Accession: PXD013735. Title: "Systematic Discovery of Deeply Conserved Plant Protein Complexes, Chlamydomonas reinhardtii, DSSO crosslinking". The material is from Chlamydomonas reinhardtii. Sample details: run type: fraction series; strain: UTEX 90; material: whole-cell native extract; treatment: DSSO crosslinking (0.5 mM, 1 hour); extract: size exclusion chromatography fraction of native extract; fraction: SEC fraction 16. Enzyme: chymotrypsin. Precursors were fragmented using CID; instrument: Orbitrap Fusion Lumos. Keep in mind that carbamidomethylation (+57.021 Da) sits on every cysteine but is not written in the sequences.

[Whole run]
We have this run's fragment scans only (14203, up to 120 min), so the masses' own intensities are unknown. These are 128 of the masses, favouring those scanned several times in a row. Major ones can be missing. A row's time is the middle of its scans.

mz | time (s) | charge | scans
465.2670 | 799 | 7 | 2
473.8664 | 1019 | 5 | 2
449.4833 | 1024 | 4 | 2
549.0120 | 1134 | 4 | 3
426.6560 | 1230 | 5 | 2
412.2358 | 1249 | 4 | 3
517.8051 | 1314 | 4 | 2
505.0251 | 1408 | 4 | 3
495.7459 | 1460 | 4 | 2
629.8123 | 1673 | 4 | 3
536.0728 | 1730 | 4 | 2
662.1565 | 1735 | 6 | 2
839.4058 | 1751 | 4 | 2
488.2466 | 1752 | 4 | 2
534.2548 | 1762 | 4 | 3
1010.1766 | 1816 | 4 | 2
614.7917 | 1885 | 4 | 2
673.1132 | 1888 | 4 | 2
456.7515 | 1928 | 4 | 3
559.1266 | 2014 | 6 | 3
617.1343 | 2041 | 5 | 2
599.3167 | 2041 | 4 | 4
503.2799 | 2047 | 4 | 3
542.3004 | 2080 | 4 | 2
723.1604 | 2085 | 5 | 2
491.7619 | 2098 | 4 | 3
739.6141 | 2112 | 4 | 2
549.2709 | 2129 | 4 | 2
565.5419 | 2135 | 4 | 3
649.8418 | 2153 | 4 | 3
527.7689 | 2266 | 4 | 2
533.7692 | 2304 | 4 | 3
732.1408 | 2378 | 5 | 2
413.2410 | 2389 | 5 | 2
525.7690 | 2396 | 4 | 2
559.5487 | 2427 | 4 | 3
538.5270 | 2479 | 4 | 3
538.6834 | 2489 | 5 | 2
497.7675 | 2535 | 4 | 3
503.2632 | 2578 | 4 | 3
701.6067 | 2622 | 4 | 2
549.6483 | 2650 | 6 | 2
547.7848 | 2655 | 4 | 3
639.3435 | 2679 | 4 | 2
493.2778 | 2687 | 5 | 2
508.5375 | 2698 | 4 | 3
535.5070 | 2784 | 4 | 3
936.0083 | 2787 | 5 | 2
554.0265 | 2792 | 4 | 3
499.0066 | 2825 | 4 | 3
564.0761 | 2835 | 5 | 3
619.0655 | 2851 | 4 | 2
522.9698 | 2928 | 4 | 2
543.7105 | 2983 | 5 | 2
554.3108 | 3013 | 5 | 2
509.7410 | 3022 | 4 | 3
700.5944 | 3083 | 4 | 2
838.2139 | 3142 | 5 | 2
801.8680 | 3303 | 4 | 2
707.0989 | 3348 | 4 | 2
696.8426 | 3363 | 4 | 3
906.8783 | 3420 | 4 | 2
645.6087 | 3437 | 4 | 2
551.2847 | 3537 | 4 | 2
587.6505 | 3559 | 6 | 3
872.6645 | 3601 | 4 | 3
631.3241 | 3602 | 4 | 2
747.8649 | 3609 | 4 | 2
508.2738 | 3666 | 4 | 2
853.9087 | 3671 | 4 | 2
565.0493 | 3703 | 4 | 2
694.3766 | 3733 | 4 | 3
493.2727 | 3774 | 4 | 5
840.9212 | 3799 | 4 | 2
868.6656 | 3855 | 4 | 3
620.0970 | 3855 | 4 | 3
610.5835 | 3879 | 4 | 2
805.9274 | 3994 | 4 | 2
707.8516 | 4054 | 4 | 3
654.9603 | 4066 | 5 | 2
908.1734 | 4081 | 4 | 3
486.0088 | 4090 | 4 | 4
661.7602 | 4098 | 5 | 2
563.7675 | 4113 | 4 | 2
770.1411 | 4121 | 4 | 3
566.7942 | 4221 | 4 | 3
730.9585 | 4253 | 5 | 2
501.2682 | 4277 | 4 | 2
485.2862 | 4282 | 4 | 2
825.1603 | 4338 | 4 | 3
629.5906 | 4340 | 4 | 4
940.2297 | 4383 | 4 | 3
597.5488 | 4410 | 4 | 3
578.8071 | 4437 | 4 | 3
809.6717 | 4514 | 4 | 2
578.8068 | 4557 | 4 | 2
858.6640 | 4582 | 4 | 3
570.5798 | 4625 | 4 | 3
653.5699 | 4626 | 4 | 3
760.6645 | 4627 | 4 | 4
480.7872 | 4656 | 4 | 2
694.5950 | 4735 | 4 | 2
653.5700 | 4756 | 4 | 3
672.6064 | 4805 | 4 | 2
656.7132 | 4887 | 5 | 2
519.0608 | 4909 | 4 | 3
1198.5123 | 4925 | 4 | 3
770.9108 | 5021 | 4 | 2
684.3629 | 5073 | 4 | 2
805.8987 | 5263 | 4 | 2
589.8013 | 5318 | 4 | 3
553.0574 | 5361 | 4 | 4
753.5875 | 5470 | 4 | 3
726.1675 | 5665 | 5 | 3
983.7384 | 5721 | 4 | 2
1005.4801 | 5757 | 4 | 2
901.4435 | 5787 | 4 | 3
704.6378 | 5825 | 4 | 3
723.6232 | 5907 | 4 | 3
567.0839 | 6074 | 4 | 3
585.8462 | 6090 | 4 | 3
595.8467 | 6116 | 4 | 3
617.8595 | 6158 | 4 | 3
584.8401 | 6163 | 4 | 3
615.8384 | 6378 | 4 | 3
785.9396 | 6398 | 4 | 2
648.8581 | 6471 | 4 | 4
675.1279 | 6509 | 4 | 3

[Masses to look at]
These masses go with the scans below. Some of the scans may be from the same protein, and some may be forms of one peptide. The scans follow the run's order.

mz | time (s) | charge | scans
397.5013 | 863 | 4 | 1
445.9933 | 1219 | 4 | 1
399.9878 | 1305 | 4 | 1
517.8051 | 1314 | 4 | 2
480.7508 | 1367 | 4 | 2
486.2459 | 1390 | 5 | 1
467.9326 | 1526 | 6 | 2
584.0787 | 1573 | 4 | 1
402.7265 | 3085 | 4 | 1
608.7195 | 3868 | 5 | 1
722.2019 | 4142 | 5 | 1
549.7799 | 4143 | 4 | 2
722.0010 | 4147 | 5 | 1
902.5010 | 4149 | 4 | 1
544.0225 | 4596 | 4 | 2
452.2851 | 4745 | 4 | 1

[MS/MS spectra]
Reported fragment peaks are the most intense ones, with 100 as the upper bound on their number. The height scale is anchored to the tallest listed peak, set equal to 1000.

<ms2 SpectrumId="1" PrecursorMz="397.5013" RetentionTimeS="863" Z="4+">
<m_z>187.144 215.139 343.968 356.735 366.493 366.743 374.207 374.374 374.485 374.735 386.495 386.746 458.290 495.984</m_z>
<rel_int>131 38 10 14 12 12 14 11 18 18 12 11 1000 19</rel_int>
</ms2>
Interpreted peaks: [(458.290, "y11+++"), (343.968, "y11++++"), (495.984, "y12+++"), (215.139, "b2"), (187.144, "a2")]
Matches:
- TLPKRAKKVNRIY [0.60]

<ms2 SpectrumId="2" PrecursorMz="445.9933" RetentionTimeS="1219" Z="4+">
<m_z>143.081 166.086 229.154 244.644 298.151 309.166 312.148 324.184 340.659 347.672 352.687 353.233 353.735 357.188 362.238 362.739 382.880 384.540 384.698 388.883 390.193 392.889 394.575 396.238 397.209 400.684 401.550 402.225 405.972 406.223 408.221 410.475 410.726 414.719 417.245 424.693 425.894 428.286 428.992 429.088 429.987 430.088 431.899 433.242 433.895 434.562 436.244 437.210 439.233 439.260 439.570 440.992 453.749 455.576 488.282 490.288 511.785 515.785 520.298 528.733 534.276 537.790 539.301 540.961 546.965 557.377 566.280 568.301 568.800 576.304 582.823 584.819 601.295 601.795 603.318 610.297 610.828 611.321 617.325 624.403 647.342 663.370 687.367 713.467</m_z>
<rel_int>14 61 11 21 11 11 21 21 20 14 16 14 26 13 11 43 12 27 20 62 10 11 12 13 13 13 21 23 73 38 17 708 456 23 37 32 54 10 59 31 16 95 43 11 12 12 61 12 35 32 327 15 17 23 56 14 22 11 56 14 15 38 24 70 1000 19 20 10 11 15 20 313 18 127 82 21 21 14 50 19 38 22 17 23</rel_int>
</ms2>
Interpreted peaks: [(417.245, "y3"), (488.282, "y4"), (244.644, "y4++"), (617.325, "y5"), (309.166, "y5++"), (546.965, "y15+++"), (410.475, "y15++++"), (143.081, "b2"), (539.301, "b11++"), (582.823, "b12++"), (388.883, "b12+++"), (647.342, "b13++"), (431.899, "b13+++"), (455.576, "b14+++"), (357.188, "AER internal"), (410.726, "y15++++ isotope")]
Matches:
- AAPAADKPKQVSEAERL [0.70]

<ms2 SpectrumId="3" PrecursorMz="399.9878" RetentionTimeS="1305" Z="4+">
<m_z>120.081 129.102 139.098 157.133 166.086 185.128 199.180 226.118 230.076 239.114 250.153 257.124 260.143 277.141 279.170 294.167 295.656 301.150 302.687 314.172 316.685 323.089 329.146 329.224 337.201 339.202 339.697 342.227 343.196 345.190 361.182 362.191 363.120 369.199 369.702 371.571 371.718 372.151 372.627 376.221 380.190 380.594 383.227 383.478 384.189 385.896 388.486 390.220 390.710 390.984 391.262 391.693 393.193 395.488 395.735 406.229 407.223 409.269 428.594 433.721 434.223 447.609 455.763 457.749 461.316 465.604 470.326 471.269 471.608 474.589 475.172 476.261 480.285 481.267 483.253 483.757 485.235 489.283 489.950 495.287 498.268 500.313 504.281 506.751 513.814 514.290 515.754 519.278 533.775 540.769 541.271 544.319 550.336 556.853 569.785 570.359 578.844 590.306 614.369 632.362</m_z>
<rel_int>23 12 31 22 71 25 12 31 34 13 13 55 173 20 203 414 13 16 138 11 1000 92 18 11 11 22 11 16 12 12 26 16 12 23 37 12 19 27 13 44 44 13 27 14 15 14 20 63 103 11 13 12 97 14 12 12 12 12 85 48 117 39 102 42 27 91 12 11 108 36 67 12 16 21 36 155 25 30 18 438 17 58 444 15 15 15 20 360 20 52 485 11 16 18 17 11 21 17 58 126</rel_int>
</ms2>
Interpreted peaks: [(257.124, "y2"), (372.151, "y3"), (485.235, "y4"), (407.223, "y7++"), (457.749, "y8++"), (514.290, "y9++"), (343.196, "y9+++"), (385.896, "y10+++"), (428.594, "y11+++"), (471.608, "y12+++"), (495.287, "y13+++"), (371.718, "y13++++"), (185.128, "b2"), (314.172, "b3"), (570.359, "b5"), (342.227, "b6++"), (500.313, "b9++"), (556.853, "b10++"), (371.571, "b10+++"), (409.269, "b11+++"), (447.609, "b12+++"), (239.114, "y2-H2O"), (157.133, "a2"), (395.488, "precursor-H2O++++"), (395.735, "precursor-NH3++++")]
Matches:
- IAEKKITSKLLDTH [0.99]

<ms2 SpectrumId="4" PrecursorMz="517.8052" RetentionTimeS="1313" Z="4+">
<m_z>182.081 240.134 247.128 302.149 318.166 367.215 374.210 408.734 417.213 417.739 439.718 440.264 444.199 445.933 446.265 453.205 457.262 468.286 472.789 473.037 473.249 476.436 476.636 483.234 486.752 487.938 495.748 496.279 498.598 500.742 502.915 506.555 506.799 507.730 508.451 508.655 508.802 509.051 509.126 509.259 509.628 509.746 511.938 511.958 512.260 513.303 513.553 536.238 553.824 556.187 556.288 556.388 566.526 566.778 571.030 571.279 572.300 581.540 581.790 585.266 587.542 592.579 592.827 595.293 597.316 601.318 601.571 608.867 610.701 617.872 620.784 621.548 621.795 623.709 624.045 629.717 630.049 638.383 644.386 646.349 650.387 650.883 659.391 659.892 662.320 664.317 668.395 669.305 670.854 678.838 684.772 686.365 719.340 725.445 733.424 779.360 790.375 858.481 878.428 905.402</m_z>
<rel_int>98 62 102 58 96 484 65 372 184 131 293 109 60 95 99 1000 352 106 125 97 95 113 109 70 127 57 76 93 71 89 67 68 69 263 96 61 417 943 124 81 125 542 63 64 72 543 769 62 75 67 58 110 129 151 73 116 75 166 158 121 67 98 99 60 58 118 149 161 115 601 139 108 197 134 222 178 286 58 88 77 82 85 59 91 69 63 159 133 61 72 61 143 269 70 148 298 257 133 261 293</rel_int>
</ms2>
Interpreted peaks: [(182.081, "y1"), (733.424, "y7"), (417.739, "y8++"), (610.701, "y17+++"), (644.386, "y18+++"), (553.824, "b10++"), (617.872, "b11++"), (668.395, "b12++"), (445.933, "b12+++"), (629.717, "b18+++"), (408.734, "y8-H2O++"), (608.867, "b11-H2O++"), (659.391, "b12-H2O++"), (513.303, "precursor-H2O++++"), (513.553, "precursor-NH3++++"), (446.265, "b12+++ isotope"), (630.049, "b18+++ isotope"), (659.892, "b12-H2O++ isotope")]
Matches:
- HTKSNAVRIVKTPGGKLVY [0.90]

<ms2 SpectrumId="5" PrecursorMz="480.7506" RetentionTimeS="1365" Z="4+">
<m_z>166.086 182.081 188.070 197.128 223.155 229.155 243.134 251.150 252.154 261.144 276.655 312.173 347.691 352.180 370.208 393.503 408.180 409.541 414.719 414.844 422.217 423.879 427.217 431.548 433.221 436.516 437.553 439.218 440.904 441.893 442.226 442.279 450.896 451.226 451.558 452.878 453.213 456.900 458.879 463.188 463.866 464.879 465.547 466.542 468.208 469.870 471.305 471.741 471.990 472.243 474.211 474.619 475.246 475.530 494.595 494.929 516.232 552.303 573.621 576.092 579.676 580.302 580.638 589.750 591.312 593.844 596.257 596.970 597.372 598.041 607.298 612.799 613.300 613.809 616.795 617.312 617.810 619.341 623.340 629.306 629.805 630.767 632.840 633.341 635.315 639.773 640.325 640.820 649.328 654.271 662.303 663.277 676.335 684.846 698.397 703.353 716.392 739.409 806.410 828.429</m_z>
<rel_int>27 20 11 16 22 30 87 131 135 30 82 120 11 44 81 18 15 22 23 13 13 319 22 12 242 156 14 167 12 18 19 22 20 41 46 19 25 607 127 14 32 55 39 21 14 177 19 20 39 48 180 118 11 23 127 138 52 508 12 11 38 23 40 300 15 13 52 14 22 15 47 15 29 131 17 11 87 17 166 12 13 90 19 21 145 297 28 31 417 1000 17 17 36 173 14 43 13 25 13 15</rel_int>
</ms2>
Interpreted peaks: [(182.081, "y1"), (439.218, "y3"), (552.303, "y4"), (276.655, "y4++"), (623.340, "y5"), (312.173, "y5++"), (347.691, "y6++"), (613.809, "b11++"), (409.541, "b11+++"), (649.328, "b12++"), (433.221, "b12+++"), (684.846, "b13++"), (456.900, "b13+++"), (494.595, "b14+++"), (580.302, "b16+++"), (617.312, "y11-H2O++"), (640.325, "b12-H2O++"), (640.820, "b12-NH3++"), (676.335, "b13-NH3++"), (370.208, "NAAL internal"), (494.929, "b14+++ isotope"), (580.638, "b16+++ isotope")]
Matches:
- ALAERQKAEDNAALEKY [0.90]

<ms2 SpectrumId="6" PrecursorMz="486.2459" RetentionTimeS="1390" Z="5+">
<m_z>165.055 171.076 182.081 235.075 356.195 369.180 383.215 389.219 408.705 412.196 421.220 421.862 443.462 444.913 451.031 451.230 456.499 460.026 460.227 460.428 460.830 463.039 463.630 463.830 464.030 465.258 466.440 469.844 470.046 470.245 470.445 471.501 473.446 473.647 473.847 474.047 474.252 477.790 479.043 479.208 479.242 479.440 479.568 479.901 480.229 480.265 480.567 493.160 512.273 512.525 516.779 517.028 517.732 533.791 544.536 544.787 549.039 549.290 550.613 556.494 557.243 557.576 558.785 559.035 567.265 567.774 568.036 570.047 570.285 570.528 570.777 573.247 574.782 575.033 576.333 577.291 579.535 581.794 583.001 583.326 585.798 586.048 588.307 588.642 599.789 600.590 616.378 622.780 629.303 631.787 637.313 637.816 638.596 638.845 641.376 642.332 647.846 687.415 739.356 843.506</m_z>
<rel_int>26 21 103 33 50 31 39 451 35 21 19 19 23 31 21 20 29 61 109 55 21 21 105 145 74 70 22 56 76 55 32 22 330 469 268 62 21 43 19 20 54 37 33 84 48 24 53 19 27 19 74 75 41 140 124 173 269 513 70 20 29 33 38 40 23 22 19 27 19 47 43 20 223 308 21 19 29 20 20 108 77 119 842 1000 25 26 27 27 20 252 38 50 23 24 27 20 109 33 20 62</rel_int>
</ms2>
Interpreted peaks: [(465.258, "y8++"), (533.791, "y9++"), (356.195, "y9+++"), (583.326, "y10++"), (389.219, "y10+++"), (647.846, "y11++"), (235.075, "b2"), (493.160, "b4"), (517.732, "b8++"), (567.265, "b9++"), (631.787, "b10++"), (638.845, "y11-H2O++"), (171.076, "b2-CH4SO"), (622.780, "b10-H2O++"), (473.446, "precursor-CH4SO^5"), (473.647, "precursor-CH4SO^5 isotope"), (473.847, "precursor-CH4SO^5 2nd isotope"), (474.047, "precursor-CH4SO^5 3rd isotope")]
Matches:
- SM(ox)EERKQEVEVHRDGLRAEL [0.90]

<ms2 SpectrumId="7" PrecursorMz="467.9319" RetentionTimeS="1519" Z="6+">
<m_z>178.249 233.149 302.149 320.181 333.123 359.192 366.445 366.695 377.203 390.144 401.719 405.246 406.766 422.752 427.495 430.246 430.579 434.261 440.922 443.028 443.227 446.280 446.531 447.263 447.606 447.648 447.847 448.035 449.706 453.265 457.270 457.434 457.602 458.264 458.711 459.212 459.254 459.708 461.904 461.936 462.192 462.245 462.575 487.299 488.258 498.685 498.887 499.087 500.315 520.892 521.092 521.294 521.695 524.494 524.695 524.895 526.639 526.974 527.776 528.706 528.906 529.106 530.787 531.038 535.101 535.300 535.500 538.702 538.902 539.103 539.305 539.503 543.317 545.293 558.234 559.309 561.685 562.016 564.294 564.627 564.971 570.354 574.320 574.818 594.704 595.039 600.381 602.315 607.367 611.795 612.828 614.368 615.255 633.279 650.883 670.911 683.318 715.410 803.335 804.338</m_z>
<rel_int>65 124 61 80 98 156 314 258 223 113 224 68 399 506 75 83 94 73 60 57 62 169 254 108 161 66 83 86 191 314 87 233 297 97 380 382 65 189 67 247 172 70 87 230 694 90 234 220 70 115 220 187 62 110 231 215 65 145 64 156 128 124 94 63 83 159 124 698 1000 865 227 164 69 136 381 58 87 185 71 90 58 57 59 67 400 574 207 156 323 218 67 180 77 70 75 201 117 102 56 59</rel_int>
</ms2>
Interpreted peaks: no assignments
Matches: not identified

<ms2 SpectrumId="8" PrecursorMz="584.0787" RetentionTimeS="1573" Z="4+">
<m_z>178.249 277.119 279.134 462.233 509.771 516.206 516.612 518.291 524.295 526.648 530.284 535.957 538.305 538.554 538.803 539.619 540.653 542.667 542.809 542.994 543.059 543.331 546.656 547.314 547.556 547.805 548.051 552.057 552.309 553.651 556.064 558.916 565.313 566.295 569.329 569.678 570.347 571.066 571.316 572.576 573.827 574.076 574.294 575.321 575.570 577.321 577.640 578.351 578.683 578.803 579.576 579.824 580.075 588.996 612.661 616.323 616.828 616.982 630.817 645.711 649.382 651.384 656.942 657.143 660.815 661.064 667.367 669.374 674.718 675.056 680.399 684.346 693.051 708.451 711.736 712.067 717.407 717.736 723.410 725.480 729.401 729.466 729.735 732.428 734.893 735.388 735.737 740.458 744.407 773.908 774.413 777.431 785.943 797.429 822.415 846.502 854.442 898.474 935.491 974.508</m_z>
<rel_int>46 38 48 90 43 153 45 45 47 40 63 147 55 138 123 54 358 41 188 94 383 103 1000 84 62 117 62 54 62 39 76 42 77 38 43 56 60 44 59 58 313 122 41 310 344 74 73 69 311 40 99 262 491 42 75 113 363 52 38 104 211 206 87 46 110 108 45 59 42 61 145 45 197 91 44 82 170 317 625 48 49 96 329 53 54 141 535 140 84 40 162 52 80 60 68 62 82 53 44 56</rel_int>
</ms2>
Interpreted peaks: [(822.415, "y7"), (935.491, "y8"), (854.442, "y16++"), (612.661, "y17+++"), (693.051, "y19+++"), (735.737, "y20+++"), (552.057, "y20++++"), (649.382, "b12++"), (651.384, "b18+++"), (680.399, "b19+++"), (723.410, "b20+++"), (277.119, "y2-H2O"), (509.771, "y9-H2O++"), (579.576, "precursor-H2O++++"), (579.824, "precursor-NH3++++"), (552.309, "y20++++ isotope"), (580.075, "precursor-NH3++++ isotope")]
Matches:
- KQLKKGANEATKTLNRGISEF [0.95]

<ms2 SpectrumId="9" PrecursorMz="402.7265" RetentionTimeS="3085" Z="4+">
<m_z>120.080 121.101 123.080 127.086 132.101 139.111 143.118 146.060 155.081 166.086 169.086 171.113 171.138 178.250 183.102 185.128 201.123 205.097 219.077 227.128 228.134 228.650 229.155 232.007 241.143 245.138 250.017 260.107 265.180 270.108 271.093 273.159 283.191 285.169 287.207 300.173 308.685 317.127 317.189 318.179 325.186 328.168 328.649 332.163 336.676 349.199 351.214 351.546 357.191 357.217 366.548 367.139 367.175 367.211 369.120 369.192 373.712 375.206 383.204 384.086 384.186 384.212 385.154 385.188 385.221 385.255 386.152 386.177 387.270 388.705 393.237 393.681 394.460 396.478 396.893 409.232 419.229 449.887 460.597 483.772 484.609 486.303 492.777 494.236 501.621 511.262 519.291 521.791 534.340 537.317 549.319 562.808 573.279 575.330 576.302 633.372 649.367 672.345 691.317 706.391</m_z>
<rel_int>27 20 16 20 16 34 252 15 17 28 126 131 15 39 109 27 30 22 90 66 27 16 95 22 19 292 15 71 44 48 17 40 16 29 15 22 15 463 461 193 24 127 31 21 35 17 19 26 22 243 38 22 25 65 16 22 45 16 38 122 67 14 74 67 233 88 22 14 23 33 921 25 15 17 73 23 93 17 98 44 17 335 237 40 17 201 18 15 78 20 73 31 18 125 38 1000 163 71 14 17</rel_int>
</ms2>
Interpreted peaks: [(132.101, "y1"), (383.204, "y3"), (511.262, "y4"), (519.291, "y9++"), (562.808, "y10++"), (460.597, "y12+++"), (385.221, "b3"), (492.777, "b9++"), (549.319, "b10++"), (366.548, "b10+++"), (409.232, "b11+++"), (494.236, "y4-NH3"), (367.211, "b3-H2O"), (483.772, "b9-H2O++"), (201.123, "a2")]
Matches:
- DLRVSGKDLIQNHL [0.90]

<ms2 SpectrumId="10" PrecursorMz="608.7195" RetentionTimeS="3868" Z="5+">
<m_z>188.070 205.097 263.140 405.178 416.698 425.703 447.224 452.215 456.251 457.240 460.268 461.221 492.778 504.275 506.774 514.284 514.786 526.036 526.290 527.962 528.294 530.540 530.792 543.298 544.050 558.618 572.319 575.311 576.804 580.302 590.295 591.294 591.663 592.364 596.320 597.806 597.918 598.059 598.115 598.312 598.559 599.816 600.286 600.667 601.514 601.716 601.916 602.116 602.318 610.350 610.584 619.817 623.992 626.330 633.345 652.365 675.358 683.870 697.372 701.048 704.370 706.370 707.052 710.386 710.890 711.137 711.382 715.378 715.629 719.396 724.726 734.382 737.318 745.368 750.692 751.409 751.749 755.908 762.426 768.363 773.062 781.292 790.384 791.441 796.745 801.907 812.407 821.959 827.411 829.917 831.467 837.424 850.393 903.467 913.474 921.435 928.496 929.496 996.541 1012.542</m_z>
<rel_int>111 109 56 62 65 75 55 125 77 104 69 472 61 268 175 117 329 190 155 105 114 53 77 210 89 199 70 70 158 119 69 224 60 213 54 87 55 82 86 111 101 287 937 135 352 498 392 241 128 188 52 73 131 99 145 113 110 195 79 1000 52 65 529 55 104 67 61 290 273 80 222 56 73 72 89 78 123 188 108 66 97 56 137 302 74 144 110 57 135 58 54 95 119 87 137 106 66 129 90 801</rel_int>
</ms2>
Interpreted peaks: [(652.365, "y6"), (576.804, "y11++"), (633.345, "y12++"), (683.870, "y13++"), (456.251, "y13+++"), (719.396, "y14++"), (707.052, "y20+++"), (737.318, "b7"), (850.393, "b8"), (425.703, "b8++"), (921.435, "b9"), (461.221, "b9++"), (745.368, "b14++"), (801.907, "b15++"), (837.424, "b16++"), (558.618, "b16+++"), (773.062, "b22+++"), (796.745, "b23+++"), (263.140, "y2-H2O"), (706.370, "y7-NH3"), (675.358, "y13-NH3++"), (710.386, "y14-H2O++"), (416.698, "b8-H2O++"), (452.215, "b9-H2O++")]
Matches:
- AKSM(ox)DTSLAPDKVELATISRDAASGKVVY [0.90]

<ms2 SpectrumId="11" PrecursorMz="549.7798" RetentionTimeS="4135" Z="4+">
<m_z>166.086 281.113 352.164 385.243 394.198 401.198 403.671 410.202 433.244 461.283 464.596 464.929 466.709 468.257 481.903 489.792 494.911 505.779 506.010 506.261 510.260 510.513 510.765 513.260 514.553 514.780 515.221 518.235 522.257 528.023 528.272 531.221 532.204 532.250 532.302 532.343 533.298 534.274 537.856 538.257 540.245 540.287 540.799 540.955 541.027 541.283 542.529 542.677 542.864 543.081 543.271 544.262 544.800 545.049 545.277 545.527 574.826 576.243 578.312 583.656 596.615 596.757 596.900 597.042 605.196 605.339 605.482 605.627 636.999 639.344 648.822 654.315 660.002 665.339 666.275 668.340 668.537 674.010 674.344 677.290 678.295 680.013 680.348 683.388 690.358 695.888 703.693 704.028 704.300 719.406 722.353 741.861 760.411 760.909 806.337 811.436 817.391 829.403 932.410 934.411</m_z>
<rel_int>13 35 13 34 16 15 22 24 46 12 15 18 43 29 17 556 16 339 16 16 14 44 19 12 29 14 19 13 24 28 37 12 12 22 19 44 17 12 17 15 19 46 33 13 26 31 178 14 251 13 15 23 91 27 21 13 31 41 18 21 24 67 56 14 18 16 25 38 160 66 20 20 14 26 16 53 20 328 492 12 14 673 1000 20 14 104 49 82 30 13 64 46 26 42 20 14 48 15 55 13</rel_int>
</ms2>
Interpreted peaks: [(166.086, "y1"), (281.113, "y2"), (574.826, "y10++"), (639.344, "y11++"), (695.888, "y12++"), (760.411, "y13++"), (540.955, "y14+++"), (583.656, "y15+++"), (636.999, "y16+++"), (680.013, "y17+++"), (510.260, "y17++++"), (703.693, "y18+++"), (528.023, "y18++++"), (576.243, "b5"), (677.290, "b6"), (806.337, "b7"), (403.671, "b7++"), (545.277, "precursor-H2O++++"), (545.527, "precursor-NH3++++"), (528.272, "y18++++ isotope"), (680.348, "y17+++ isotope"), (704.028, "y18+++ isotope"), (760.909, "y13++ isotope")]
Matches:
- SAECKTELENVIAKRVSDF [0.99]

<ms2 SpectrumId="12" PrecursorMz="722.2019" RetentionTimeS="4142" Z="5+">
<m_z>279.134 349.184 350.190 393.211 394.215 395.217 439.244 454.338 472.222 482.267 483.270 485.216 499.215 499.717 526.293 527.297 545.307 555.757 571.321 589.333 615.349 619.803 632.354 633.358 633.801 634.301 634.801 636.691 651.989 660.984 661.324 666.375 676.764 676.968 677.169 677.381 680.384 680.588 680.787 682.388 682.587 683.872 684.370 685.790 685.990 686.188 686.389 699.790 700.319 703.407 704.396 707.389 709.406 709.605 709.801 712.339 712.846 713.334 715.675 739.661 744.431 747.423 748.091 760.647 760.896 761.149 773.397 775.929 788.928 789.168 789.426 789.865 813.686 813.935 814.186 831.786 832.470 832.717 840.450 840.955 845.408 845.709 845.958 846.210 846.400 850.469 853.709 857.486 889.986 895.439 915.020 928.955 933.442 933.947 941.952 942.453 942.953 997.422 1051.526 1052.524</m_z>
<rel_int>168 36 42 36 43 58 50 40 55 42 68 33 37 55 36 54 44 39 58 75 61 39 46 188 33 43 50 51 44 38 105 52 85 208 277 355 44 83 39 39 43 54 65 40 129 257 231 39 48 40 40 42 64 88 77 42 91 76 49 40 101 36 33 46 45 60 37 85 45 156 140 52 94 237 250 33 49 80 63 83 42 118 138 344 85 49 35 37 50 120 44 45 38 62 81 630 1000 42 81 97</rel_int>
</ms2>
Interpreted peaks: [(683.872, "y13++"), (775.929, "y15++"), (840.450, "y16++"), (889.986, "y17++"), (676.764, "y32^5"), (454.338, "b4"), (744.431, "b14++"), (850.469, "b16++"), (747.423, "b21+++"), (676.968, "y32^5 isotope"), (677.169, "y32^5 2nd isotope"), (684.370, "y13++ isotope"), (840.955, "y16++ isotope")]
Matches:
- IIKVLAKSM(ox)DTSLAPDKVELATISRDAASGKVVY selected as M+1 [0.60]

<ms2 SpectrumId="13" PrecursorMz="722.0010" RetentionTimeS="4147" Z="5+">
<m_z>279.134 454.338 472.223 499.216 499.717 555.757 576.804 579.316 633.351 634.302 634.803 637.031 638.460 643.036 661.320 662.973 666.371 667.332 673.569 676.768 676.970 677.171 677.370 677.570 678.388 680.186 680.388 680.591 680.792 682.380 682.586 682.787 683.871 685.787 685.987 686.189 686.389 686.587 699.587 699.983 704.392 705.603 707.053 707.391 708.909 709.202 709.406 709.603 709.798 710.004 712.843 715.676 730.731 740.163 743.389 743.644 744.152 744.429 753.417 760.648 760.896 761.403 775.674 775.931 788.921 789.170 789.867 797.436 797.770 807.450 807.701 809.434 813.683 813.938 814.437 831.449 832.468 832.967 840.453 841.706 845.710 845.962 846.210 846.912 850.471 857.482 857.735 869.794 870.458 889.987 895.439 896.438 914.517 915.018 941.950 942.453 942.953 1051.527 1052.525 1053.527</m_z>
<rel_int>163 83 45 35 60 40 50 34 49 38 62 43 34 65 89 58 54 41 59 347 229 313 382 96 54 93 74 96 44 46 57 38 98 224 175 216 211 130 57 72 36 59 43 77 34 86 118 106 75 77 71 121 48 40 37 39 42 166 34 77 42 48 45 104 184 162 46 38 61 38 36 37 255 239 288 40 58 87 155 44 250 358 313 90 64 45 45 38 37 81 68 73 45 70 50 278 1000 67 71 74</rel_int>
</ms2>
Relative to scan 10, the neutral mass is about 566.41 Da heavier. The peaks in common include scan 10's y11++, y12++, y13++ and y20+++. Shifted by that mass, divided by the ion's charge: that scan's b8++ to 708.909 (b13++ here), b9++ to 744.429 (b14++ here).
Interpreted peaks: [(576.804, "y11++"), (633.351, "y12++"), (683.871, "y13++"), (775.931, "y15++"), (840.453, "y16++"), (889.987, "y17++"), (707.053, "y20+++"), (730.731, "y21+++"), (797.436, "y23+++"), (676.768, "y32^5"), (454.338, "b4"), (638.460, "b6"), (708.909, "b13++"), (744.429, "b14++"), (850.471, "b16++"), (914.517, "b17++"), (643.036, "b18+++"), (831.449, "y16-H2O++"), (709.202, "precursor-CH4SO^5"), (676.970, "y32^5 isotope"), (677.171, "y32^5 2nd isotope"), (677.370, "y32^5 3rd isotope"), (707.391, "y20+++ isotope"), (709.406, "precursor-CH4SO^5 isotope"), (709.603, "precursor-CH4SO^5 2nd isotope"), (709.798, "precursor-CH4SO^5 3rd isotope"), (797.770, "y23+++ isotope"), (915.018, "b17++ isotope")]
Matches:
- IIKVLAKSM(ox)DTSLAPDKVELATISRDAASGKVVY [0.90]

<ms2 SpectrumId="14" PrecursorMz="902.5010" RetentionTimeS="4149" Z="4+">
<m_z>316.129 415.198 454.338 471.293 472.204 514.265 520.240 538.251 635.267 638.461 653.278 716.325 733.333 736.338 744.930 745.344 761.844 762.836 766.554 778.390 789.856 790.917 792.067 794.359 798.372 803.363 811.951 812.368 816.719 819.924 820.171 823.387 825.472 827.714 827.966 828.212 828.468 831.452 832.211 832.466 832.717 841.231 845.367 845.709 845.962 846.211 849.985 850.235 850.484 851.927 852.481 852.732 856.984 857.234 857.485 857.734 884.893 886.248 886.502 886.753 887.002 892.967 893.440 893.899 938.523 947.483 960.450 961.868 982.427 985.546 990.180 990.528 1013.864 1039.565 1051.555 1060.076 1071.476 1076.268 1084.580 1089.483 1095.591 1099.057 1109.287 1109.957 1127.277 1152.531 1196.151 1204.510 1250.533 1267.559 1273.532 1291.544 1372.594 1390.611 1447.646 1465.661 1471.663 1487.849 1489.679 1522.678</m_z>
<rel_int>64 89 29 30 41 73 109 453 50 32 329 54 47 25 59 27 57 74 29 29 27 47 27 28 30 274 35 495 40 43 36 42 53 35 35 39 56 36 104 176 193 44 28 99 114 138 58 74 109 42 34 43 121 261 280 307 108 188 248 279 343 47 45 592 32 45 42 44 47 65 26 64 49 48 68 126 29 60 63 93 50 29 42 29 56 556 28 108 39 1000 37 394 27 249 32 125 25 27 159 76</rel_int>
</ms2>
Interpreted peaks: [(1060.076, "y20++"), (1095.591, "y21++"), (947.483, "y27+++"), (990.180, "y28+++"), (1013.864, "y29+++"), (1051.555, "y30+++"), (1084.580, "y31+++"), (1127.277, "y32+++"), (845.709, "y32++++"), (454.338, "b4"), (638.461, "b6"), (766.554, "b7"), (1487.849, "b14"), (961.868, "b27+++"), (985.546, "b28+++"), (1076.268, "b31+++"), (1109.287, "b32+++"), (831.452, "y16-H2O++"), (886.248, "precursor-CH4SO++++"), (845.962, "y32++++ isotope"), (846.211, "y32++++ 2nd isotope"), (886.502, "precursor-CH4SO++++ isotope"), (886.753, "precursor-CH4SO++++ 2nd isotope"), (887.002, "precursor-CH4SO++++ 3rd isotope")]
Matches:
- IIKVLAKSM(ox)DTSLAPDKVELATISRDAASGKVVY selected as M+1 [0.90]

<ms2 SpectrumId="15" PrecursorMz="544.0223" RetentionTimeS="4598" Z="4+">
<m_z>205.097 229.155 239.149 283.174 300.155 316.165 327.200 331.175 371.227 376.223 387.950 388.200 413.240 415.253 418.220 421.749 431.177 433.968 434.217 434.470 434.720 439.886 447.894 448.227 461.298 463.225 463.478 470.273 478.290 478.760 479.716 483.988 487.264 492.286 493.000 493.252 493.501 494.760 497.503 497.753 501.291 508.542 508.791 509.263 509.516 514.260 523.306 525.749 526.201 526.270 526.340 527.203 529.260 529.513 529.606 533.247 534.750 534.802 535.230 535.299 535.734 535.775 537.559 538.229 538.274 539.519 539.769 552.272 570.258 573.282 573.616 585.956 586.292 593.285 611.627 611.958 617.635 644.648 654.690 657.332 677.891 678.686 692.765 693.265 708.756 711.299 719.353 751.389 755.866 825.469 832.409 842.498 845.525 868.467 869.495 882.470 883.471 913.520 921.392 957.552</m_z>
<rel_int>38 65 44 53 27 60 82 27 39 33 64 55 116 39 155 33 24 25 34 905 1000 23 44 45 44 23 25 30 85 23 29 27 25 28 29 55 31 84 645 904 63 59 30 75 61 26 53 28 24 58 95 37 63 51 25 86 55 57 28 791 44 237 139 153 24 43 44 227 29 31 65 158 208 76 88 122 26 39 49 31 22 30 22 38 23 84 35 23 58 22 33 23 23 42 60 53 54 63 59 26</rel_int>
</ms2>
Interpreted peaks: [(205.097, "y1"), (418.220, "y3"), (533.247, "y4"), (832.409, "y6"), (494.760, "y7++"), (552.272, "y8++"), (463.225, "y14++++"), (535.775, "b9++"), (593.285, "b10++"), (447.894, "b11+++"), (585.956, "b14+++"), (755.866, "b12-NH3++"), (539.519, "precursor-H2O++++"), (539.769, "precursor-NH3++++"), (448.227, "b11+++ isotope"), (463.478, "y14++++ isotope"), (586.292, "b14+++ isotope")]
Matches:
- (pyro)-QIVDGRFRDDRWIDGRW [0.90]

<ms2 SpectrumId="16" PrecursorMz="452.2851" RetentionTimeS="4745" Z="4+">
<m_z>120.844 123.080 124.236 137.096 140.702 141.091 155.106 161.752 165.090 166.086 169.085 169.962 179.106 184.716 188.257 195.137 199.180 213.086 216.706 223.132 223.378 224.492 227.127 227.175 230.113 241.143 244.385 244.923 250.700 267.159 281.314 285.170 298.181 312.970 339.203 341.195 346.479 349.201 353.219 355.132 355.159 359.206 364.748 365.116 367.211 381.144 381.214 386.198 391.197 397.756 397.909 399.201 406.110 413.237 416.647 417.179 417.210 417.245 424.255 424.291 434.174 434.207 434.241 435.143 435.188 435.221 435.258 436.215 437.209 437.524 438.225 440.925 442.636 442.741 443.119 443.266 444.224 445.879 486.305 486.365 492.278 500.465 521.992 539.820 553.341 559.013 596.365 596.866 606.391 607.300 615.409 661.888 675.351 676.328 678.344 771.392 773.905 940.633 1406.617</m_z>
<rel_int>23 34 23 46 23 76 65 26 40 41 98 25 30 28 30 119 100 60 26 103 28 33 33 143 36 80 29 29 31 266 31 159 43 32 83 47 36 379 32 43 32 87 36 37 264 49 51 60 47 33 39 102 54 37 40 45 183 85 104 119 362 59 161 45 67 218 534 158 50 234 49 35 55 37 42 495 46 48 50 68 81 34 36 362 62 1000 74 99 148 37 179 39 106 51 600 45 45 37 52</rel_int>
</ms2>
Interpreted peaks: [(486.365, "y4"), (615.409, "y5"), (364.748, "y6++"), (606.391, "y11++"), (298.181, "b5++"), (539.820, "b10++"), (596.365, "b11++"), (397.909, "b11+++"), (440.925, "b12+++"), (559.013, "b15+++"), (227.175, "y2-H2O"), (596.866, "b11++ isotope")]
Matches:
- KPQIQNLKGAIEKLLI [0.85]

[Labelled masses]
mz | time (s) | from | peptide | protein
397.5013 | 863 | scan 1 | TLPKRAKKVNRIY (uncertain) | Uncharacterized protein (A8J8P4), if the peptide is right
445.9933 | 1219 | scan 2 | AAPAADKPKQVSEAERL (uncertain) | Uncharacterized protein (A8IDY8), if the peptide is right
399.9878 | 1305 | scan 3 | IAEKKITSKLLDTH | Proteasome subunit alpha type (A8ID63)
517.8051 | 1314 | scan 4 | HTKSNAVRIVKTPGGKLVY | Uncharacterized protein (A8J8P4)
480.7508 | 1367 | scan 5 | ALAERQKAEDNAALEKY | CCDC39
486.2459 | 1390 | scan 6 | SM(ox)EERKQEVEVHRDGLRAEL | CCDC39
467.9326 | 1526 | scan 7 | unknown | -
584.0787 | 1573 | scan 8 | KQLKKGANEATKTLNRGISEF | Ribosomal protein eL8/eL30/eS12/Gadd45 domain-containing protein (A0A2K3DLU5)
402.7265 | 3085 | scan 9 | DLRVSGKDLIQNHL | Leucine--tRNA ligase (A0A2K3DQF5)
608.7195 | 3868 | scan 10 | AKSM(ox)DTSLAPDKVELATISRDAASGKVVY | Proteasome subunit alpha type (A8ID63)
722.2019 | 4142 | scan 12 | IIKVLAKSM(ox)DTSLAPDKVELATISRDAASGKVVY selected as M+1 (uncertain) | Proteasome subunit alpha type (A8ID63), if the peptide is right
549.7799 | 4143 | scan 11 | SAECKTELENVIAKRVSDF | Golgi apparatus protein 1 (A8JFZ2)
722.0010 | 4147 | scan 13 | IIKVLAKSM(ox)DTSLAPDKVELATISRDAASGKVVY | Proteasome subunit alpha type (A8ID63)
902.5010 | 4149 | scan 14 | IIKVLAKSM(ox)DTSLAPDKVELATISRDAASGKVVY selected as M+1 | Proteasome subunit alpha type (A8ID63)
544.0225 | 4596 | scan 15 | (pyro)-QIVDGRFRDDRWIDGRW | Lhl3
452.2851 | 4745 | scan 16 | KPQIQNLKGAIEKLLI | Ribosomal protein eL8/eL30/eS12/Gadd45 domain-containing protein (A0A2K3DLU5)

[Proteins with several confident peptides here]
- Scans 3, 10, 13 and 14: 3 peptides of Proteasome subunit alpha type (CHLRE_10g418100v5, A8ID63). These scans cover residues 46-59 and 195-228 of its 253 residues. Scan 12 may belong here too.
- Scans 5 and 6: 2 peptides of Coiled-coil domain-containing protein 39 (CCDC39, A8IQE0). These scans cover residues 157-173 and 574-593 of its 894 residues.
- Scans 8 and 16: 2 peptides of Ribosomal protein eL8/eL30/eS12/Gadd45 domain-containing protein (CHLRE_06g249250v5, A0A2K3DLU5). These scans cover residues 32-52 and 112-127 of its 127 residues.